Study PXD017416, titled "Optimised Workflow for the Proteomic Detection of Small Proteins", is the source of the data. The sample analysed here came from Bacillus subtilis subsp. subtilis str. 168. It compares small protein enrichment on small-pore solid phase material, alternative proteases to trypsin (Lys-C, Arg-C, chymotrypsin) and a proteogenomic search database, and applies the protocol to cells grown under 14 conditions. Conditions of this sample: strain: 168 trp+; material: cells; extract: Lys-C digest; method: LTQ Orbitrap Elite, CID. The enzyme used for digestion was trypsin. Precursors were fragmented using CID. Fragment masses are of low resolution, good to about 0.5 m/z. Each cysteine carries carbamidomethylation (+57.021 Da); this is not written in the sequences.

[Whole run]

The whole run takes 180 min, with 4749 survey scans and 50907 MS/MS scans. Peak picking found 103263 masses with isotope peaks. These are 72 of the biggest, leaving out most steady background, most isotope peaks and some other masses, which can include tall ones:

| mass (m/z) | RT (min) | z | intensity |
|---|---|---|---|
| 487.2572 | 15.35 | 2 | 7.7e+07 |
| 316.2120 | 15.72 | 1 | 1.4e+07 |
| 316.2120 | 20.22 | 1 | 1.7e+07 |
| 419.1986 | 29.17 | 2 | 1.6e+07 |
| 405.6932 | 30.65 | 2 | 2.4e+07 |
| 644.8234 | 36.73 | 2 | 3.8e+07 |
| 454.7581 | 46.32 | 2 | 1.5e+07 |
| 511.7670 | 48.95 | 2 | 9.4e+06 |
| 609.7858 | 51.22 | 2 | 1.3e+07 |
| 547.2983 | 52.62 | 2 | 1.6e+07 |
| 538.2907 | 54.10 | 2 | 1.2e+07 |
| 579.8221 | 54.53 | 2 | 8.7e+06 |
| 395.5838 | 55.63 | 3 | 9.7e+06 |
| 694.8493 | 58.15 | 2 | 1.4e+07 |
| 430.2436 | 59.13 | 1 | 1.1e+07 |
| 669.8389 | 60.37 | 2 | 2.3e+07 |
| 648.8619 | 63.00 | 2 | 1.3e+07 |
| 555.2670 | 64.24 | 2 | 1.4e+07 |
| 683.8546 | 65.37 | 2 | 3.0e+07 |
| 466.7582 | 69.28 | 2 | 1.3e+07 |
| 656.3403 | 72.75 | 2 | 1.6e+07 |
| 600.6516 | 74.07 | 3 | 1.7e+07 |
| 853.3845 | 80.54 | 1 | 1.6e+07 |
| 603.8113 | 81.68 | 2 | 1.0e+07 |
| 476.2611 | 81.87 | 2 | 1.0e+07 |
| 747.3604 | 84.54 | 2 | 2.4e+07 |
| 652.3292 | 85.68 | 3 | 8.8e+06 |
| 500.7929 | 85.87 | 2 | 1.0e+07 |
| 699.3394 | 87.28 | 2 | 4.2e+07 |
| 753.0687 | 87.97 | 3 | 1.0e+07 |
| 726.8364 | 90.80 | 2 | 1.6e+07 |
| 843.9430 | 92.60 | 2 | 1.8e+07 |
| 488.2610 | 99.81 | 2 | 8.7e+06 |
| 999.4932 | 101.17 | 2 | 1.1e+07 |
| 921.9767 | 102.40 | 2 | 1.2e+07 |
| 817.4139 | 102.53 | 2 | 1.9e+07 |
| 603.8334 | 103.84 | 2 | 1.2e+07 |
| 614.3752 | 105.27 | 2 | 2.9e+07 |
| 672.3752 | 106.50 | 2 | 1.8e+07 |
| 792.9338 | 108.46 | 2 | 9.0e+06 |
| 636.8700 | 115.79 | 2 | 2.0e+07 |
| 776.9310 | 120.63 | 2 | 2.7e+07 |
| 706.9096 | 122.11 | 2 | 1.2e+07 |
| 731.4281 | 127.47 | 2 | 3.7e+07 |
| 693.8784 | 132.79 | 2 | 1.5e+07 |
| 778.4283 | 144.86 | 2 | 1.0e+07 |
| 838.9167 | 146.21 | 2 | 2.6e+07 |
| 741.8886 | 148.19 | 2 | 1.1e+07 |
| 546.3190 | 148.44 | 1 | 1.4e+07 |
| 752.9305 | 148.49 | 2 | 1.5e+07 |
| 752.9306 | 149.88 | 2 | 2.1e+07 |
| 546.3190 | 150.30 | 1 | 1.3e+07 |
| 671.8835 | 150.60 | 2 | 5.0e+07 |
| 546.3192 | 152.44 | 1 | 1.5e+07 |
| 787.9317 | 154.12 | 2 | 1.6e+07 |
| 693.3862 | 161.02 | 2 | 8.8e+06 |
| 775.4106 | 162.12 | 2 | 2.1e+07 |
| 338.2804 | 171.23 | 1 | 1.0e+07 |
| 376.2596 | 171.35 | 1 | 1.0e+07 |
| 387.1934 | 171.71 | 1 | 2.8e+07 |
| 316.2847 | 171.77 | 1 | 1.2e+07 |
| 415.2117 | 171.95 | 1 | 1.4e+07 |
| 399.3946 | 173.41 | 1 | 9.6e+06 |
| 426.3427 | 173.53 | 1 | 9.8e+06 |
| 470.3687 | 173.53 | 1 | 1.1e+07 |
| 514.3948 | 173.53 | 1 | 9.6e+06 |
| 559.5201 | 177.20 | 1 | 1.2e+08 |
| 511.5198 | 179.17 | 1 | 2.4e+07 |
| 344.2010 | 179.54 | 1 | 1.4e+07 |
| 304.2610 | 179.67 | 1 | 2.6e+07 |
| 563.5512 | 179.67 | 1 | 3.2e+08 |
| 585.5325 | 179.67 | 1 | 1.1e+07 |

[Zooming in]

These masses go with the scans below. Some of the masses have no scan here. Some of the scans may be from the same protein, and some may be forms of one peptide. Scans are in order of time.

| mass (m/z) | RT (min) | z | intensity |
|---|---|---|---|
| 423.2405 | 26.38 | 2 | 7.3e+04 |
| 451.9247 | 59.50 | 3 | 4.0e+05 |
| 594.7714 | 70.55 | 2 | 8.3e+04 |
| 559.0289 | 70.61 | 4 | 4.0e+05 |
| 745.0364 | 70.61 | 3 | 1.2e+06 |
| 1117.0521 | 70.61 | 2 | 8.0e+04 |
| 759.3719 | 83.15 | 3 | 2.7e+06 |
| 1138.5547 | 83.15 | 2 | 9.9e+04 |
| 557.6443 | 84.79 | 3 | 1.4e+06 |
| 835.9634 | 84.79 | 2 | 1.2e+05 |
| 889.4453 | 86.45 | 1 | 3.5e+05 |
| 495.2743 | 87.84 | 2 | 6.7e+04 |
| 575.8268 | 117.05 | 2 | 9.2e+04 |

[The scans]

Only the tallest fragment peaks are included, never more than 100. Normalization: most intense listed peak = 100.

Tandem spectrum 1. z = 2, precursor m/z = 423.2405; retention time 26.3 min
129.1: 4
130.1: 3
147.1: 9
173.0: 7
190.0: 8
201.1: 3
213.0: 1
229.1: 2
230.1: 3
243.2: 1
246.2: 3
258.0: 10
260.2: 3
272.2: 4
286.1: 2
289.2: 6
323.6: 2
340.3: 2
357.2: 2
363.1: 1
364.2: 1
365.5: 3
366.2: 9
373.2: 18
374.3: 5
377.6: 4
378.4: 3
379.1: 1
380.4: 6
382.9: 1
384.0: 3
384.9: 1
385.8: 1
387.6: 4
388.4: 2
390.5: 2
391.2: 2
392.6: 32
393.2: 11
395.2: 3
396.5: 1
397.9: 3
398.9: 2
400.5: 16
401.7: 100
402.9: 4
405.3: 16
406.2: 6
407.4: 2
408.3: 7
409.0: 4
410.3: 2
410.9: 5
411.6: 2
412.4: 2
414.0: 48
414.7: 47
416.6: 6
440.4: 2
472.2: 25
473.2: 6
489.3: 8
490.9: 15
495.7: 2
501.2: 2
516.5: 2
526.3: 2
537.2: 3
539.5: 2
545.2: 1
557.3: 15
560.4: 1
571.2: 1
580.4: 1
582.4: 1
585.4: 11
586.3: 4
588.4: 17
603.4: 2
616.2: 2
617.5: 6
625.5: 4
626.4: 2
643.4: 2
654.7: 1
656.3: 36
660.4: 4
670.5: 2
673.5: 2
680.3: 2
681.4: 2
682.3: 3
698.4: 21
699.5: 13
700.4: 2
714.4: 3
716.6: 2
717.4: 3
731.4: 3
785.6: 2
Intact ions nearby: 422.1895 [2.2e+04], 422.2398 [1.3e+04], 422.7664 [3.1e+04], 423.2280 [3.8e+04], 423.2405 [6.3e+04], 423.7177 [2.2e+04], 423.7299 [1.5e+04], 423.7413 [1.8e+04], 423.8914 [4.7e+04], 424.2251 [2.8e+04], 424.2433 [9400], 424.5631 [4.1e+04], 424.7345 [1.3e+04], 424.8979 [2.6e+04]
Likeliest peptide: [Carbamyl]-EVSLNIK, 0.65; or something else, 0.35
Source protein: Small ribosomal subunit protein uS13 (rpsM, P20282), if the peptide is right
Fragment assignments: 147.1 y1 | 260.2 y2 | 673.5 y6 | 173.0 b1 | 272.2 b2 | 472.2 b4 | 129.1 y1-H2O | 357.2 y3-NH3 | 557.3 y5-NH3 | 682.3 b6-NH3 | 414.0 precursor-H2O^2+ | 473.2 b4 iso1

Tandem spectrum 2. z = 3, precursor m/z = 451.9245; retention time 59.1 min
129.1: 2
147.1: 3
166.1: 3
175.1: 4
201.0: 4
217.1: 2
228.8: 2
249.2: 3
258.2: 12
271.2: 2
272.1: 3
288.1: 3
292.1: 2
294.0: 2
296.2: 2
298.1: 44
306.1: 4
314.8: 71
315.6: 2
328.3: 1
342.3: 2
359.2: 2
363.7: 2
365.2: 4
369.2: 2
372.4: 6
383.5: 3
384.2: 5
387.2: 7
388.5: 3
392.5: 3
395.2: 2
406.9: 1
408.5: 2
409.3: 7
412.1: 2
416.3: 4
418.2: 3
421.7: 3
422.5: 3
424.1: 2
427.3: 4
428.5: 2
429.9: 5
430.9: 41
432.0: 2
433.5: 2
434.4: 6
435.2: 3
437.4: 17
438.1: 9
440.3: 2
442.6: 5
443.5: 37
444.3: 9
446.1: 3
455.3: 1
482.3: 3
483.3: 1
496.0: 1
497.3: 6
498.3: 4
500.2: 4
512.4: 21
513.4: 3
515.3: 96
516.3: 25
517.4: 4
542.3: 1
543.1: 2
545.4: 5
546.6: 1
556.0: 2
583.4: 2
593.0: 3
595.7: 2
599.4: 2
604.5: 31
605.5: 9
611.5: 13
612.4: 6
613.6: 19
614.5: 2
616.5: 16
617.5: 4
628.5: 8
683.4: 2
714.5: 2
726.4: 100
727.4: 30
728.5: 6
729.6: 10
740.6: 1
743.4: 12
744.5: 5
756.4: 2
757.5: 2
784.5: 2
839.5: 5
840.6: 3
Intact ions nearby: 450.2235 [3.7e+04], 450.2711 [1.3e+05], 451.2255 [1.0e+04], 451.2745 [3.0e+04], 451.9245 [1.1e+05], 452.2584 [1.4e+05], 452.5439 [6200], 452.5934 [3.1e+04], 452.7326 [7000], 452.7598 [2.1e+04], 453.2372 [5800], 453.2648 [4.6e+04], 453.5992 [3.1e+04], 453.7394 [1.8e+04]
Likeliest peptide: [Carbamyl]-ARIAGVDIPRDK, 0.80; or something else, 0.20
Source protein: Small ribosomal subunit protein uS13 (rpsM, P20282), if the peptide is right
Fragment assignments: 418.2 y3 | 515.3 y4 | 258.2 y4^2+ | 628.5 y5 | 314.8 y5^2+ | 743.4 y6 | 372.4 y6^2+ | 271.2 b2 | 384.2 b3 | 512.4 b5 | 726.4 b7 | 839.5 b8 | 604.5 b11^2+ | 497.3 y4-H2O | 611.5 b6 or y11-H2O^2+ | 513.4 b5 iso1 | 516.3 y4 iso1 | 727.4 b7 iso1 | 744.5 y6 iso1 | 840.6 b8 iso1

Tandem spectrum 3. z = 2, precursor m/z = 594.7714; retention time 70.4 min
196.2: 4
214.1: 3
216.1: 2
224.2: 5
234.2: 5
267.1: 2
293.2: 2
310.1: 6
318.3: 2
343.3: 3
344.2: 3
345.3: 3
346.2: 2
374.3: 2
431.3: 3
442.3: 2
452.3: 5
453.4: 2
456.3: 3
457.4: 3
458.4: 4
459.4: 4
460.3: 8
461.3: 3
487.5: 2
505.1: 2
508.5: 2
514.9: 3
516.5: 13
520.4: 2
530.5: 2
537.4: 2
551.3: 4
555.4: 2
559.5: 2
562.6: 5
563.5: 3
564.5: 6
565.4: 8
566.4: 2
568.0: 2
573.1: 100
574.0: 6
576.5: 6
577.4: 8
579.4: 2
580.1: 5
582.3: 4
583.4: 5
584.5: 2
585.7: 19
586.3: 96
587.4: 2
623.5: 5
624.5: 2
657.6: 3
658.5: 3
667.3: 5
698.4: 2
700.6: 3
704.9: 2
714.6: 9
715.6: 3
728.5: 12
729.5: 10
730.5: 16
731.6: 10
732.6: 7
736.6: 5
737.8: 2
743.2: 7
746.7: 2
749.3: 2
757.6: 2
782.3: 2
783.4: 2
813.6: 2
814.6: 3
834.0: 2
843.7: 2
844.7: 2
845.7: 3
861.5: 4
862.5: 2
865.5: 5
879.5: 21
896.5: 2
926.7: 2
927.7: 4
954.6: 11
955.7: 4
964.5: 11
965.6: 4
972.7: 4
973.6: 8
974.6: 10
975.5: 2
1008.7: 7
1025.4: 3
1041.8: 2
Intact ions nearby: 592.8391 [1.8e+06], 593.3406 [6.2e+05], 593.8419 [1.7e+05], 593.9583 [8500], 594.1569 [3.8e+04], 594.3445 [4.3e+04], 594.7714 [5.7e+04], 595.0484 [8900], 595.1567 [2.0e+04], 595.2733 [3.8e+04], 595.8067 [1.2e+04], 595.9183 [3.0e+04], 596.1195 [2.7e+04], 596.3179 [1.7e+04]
Likeliest peptide: [Carbamyl]-HEPDFMLEK, 0.65; or something else, 0.35
Source protein: Pyrophosphatase PpaX (ppaX, Q9JMQ2), if the peptide is right
Fragment assignments: 879.5 y7 | 310.1 b2 | 861.5 y7-H2O | 585.7 precursor-H2O^2+

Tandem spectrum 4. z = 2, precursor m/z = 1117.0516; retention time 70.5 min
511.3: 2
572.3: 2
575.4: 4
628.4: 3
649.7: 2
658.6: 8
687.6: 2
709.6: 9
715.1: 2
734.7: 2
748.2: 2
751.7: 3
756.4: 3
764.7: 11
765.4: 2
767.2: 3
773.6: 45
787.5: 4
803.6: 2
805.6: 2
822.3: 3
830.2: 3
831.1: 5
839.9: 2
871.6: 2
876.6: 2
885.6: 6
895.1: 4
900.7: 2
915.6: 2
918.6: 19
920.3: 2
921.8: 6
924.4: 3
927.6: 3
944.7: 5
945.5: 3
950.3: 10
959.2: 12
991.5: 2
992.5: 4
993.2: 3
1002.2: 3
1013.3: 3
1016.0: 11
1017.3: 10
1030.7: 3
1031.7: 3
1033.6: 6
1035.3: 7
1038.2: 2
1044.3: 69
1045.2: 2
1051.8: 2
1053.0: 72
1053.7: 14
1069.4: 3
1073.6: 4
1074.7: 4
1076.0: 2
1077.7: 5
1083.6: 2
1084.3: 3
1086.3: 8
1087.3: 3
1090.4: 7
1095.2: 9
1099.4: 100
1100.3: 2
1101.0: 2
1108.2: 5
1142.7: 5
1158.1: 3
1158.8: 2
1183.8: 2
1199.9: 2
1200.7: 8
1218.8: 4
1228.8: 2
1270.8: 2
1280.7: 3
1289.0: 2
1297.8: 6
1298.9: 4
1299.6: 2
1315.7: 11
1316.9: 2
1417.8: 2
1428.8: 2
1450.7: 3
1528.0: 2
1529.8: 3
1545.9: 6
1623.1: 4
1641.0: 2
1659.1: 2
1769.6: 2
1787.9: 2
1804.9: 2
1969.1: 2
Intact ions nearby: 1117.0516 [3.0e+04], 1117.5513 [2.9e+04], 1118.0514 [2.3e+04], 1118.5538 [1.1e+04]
Likeliest peptide: EAGVSEDTRVRDLTEEELGK, 0.99
Source protein: Small ribosomal subunit protein uS13 (rpsM, P20282)
Fragment assignments: 575.4 y5 | 805.6 y7 | 918.6 y8 | 1033.6 y9 | 1545.9 y13 | 773.6 y13^2+ | 831.1 y14^2+ | 1017.3 y18^2+ | 1053.0 y19^2+ | 945.5 b9 | 1200.7 b11 | 1315.7 b12 | 1428.8 b13 | 1529.8 b14 | 1787.9 b16 | 959.2 b17^2+ | 1016.0 b18^2+ | 1044.3 b19^2+ | 787.5 y7-H2O | 1270.8 y11-H2O | 764.7 y13-H2O^2+ | 927.6 b9-H2O | 1108.2 precursor-H2O^2+

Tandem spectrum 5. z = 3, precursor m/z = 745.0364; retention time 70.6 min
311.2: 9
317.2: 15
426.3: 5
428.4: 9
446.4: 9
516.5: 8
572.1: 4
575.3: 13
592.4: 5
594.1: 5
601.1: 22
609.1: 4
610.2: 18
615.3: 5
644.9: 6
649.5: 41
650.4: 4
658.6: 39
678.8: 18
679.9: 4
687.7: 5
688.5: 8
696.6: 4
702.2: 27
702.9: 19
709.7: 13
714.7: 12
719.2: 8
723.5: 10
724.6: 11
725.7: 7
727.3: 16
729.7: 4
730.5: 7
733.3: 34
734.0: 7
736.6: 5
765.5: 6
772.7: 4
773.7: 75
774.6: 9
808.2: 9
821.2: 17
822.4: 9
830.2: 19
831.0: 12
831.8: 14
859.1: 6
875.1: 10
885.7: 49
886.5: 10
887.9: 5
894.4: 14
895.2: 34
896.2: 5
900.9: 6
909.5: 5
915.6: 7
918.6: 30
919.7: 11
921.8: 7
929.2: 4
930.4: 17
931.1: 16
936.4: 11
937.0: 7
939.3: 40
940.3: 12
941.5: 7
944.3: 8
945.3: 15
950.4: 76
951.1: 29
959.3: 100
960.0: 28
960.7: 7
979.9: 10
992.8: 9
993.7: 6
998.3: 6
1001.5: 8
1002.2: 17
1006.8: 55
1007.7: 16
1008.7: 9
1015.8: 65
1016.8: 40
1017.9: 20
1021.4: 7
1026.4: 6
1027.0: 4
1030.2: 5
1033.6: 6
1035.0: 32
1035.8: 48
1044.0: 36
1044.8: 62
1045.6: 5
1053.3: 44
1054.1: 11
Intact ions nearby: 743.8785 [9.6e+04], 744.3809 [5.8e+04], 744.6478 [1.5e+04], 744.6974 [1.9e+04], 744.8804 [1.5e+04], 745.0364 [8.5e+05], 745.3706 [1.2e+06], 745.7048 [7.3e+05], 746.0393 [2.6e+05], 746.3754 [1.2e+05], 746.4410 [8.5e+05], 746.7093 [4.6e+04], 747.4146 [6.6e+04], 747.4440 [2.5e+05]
The same neutral mass as scan 4, in a different charge state and at about the same time. The peaks in common include that scan's b9, b17^2+, b18^2+, b19^2+, y5, y8, y9 and y13^2+.
Likeliest peptide: EAGVSEDTRVRDLTEEELGK, 0.99
Source protein: Small ribosomal subunit protein uS13 (rpsM, P20282)
Fragment assignments: 317.2 y3 | 446.4 y4 | 575.3 y5 | 918.6 y8 | 1033.6 y9 | 644.9 y11^2+ | 773.7 y13^2+ | 939.3 y16^2+ | 688.5 b7 | 945.3 b9 | 601.1 b11^2+ | 658.6 b12^2+ | 830.2 b15^2+ | 894.4 b16^2+ | 959.3 b17^2+ | 1015.8 b18^2+ | 1044.0 b19^2+ | 426.3 b5-H2O | 649.5 b12-H2O^2+ | 821.2 b15-H2O^2+ | 885.7 b16-H2O^2+ | 919.7 y8 iso1

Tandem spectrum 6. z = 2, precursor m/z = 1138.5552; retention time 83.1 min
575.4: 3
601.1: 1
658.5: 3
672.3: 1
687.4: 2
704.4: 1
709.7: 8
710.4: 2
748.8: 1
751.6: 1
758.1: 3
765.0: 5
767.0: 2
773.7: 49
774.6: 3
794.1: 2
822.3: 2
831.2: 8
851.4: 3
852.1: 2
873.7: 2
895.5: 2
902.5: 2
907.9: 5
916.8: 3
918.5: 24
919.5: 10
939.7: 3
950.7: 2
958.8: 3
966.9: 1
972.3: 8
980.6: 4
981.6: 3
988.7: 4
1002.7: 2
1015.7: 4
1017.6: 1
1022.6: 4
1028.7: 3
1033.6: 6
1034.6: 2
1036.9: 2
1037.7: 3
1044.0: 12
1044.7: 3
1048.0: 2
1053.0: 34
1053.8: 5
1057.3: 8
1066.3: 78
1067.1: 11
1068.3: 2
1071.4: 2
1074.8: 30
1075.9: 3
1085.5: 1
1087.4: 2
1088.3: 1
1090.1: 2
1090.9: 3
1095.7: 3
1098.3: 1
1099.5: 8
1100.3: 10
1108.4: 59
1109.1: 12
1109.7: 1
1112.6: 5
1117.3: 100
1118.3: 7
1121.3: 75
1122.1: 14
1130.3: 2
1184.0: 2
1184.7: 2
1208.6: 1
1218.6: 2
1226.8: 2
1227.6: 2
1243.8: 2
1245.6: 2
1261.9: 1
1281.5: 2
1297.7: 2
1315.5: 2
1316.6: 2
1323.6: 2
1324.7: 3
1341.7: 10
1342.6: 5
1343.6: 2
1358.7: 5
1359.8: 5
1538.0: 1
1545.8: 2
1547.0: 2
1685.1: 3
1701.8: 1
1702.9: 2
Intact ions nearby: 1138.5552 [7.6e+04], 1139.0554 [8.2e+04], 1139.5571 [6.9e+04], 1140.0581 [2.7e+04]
Compared with scan 4, the neutral mass is about 43.01 Da heavier. The peaks in common include scan 4's y5, y8, y9, y13, y13^2+ and y19^2+. Moved by the same mass: that scan's b11 to 1243.8, b12 to 1358.7.
Likeliest peptide: [Carbamyl]-EAGVSEDTRVRDLTEEELGK, 0.85; or something else, 0.15
Source protein: Small ribosomal subunit protein uS13 (rpsM, P20282)
Fragment assignments: 575.4 y5 | 918.5 y8 | 1033.6 y9 | 1545.8 y13 | 773.7 y13^2+ | 1053.0 y19^2+ | 1243.8 b11 | 1358.7 b12 | 687.4 y6-NH3 | 1226.8 b11-NH3 | 1341.7 b12-NH3 | 1044.0 y19-H2O^2+ or y19-NH3^2+ | 919.5 y8 iso1 | 1034.6 y9 iso1 | 1227.6 b11-NH3 iso1 | 1342.6 b12-NH3 iso1 | 1359.8 b12 iso1 | 1547.0 y13 iso1

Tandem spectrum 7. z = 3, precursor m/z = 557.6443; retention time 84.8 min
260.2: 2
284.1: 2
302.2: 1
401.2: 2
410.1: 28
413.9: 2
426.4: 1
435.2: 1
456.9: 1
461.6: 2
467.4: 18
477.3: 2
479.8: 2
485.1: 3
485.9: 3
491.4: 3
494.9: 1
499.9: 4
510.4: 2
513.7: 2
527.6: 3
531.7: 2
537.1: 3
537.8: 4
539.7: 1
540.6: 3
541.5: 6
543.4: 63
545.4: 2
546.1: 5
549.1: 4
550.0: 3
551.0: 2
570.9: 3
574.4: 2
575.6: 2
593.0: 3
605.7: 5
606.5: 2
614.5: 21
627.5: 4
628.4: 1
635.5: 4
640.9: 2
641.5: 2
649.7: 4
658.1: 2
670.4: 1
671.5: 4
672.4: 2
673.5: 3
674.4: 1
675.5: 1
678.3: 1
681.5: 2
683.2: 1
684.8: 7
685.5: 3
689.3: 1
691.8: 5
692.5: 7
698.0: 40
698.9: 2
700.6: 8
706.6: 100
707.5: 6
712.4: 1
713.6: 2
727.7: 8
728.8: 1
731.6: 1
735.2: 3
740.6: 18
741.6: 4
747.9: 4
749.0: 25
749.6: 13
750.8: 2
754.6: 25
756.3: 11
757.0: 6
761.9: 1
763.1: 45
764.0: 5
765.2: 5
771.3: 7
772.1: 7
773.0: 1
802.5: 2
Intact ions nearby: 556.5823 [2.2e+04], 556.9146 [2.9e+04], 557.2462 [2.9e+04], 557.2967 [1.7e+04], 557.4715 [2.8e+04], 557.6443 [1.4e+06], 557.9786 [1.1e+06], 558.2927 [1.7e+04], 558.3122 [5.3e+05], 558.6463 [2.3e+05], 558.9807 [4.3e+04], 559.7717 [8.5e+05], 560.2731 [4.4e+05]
Likeliest peptide: [Carbamyl]-VEGDLRREVSLNIK, 0.90
Source protein: Small ribosomal subunit protein uS13 (rpsM, P20282)
Fragment assignments: 673.5 y6 | 802.5 y7 | 614.5 y10^2+ | 410.1 y10^3+ | 700.6 y12^2+ | 467.4 y12^3+ | 706.6 b12^2+ | 763.1 b13^2+ | 756.3 y13-H2O^2+ or y13-NH3^2+ | 674.4 y6 iso1

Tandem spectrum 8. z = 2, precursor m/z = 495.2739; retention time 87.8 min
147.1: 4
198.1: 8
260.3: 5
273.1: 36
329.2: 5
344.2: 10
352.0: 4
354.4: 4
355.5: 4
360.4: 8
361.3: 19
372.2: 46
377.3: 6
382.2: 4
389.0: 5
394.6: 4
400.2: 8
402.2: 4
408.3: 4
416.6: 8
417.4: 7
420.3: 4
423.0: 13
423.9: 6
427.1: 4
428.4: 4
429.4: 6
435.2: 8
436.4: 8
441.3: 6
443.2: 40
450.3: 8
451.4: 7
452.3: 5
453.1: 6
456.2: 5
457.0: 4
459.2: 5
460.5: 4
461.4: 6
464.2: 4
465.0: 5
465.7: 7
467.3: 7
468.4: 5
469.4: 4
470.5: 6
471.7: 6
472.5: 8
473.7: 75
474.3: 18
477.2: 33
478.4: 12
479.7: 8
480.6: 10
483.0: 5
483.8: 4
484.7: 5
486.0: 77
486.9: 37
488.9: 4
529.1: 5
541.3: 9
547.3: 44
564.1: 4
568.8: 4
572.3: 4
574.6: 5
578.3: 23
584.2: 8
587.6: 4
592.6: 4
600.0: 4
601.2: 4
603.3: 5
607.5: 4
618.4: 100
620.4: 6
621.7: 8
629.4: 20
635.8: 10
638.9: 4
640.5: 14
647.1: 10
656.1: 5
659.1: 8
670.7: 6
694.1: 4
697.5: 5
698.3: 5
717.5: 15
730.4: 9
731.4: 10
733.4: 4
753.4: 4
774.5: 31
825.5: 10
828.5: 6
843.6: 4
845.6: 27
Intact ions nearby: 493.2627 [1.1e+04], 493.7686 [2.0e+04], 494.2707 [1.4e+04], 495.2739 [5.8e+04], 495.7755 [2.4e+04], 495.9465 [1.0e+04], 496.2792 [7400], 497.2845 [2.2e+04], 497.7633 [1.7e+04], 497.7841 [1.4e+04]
Likeliest peptide: [Carbamyl]-TAGVAWTIK, 0.90
Source protein: Pyrophosphatase PpaX (ppaX, Q9JMQ2)
Fragment assignments: 147.1 y1 | 260.3 y2 | 361.3 y3 | 547.3 y4 | 618.4 y5 | 717.5 y6 | 774.5 y7 | 845.6 y8 | 273.1 b3 | 372.2 b4 | 443.2 b5 | 629.4 b6 | 730.4 b7 | 843.6 b8 | 198.1 b2-H2O | 825.5 b8-H2O | 344.2 y3-NH3 or a4 | 486.0 precursor-H2O^2+

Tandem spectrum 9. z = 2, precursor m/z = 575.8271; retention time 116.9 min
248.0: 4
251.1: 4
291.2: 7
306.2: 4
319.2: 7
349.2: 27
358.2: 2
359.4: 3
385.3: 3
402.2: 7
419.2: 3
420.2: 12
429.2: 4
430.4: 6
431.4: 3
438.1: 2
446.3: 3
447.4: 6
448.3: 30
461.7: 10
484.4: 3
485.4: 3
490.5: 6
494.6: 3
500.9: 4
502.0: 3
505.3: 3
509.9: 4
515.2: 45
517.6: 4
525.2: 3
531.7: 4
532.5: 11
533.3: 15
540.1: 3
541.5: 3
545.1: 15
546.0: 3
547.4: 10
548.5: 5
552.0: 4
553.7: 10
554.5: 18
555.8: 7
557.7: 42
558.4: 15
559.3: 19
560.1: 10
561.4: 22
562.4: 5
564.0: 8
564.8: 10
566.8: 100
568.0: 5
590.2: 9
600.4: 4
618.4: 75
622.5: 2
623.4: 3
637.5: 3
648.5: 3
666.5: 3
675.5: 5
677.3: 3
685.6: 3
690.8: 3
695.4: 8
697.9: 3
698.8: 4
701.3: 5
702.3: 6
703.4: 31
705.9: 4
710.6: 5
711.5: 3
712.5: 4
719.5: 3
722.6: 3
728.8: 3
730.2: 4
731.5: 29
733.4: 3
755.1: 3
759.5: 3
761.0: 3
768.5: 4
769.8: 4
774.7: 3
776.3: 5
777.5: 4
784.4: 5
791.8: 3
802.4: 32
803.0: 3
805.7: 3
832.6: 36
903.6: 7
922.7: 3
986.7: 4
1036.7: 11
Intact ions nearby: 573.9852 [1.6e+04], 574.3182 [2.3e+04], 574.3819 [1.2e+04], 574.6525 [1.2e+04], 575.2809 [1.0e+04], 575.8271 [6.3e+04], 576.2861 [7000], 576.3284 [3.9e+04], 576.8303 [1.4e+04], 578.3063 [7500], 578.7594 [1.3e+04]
Likeliest peptide: [Carbamyl]-AGFTLGIVTTK, 0.90
Source protein: Pyrophosphatase PpaX (ppaX, Q9JMQ2)
Fragment assignments: 349.2 y3 | 448.3 y4 | 561.4 y5 | 618.4 y6 | 731.5 y7 | 832.6 y8 | 1036.7 y10 | 319.2 b3 | 420.2 b4 | 533.3 b5 | 590.2 b6 | 703.4 b7 | 802.4 b8 | 903.6 b9 | 600.4 y6-H2O | 402.2 b4-H2O | 515.2 b5-H2O | 291.2 a3 | 566.8 precursor-H2O^2+ | 562.4 y5 iso1

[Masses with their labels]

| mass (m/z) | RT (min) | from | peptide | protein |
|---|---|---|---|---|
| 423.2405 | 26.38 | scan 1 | [Carbamyl]-EVSLNIK (uncertain) | rpsM, if the peptide is right |
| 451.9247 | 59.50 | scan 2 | [Carbamyl]-ARIAGVDIPRDK (uncertain) | rpsM, if the peptide is right |
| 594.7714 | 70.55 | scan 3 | [Carbamyl]-HEPDFMLEK (uncertain) | ppaX, if the peptide is right |
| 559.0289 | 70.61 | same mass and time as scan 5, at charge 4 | EAGVSEDTRVRDLTEEELGK | rpsM |
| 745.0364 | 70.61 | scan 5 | EAGVSEDTRVRDLTEEELGK | rpsM |
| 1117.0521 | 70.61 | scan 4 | EAGVSEDTRVRDLTEEELGK | rpsM |
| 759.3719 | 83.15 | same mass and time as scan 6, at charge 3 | [Carbamyl]-EAGVSEDTRVRDLTEEELGK | rpsM |
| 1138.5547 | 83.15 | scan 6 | [Carbamyl]-EAGVSEDTRVRDLTEEELGK | rpsM |
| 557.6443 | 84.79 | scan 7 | [Carbamyl]-VEGDLRREVSLNIK | rpsM |
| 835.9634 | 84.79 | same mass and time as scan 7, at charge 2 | [Carbamyl]-VEGDLRREVSLNIK | rpsM |
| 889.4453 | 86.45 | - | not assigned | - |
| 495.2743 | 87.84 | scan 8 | [Carbamyl]-TAGVAWTIK | ppaX |
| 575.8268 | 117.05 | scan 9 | [Carbamyl]-AGFTLGIVTTK | ppaX |

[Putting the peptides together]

- Scans 4, 5, 6 and 7: 2 peptides of Small ribosomal subunit protein uS13 (rpsM, P20282). These scans cover residues 36-55 and 65-78 of its 121 residues. Scans 1 and 2 may belong here too.
- Scans 8 and 9: 2 peptides of Pyrophosphatase PpaX (ppaX, Q9JMQ2). These scans cover residues 100-110 and 181-189 of its 216 residues. Scan 3 may belong here too.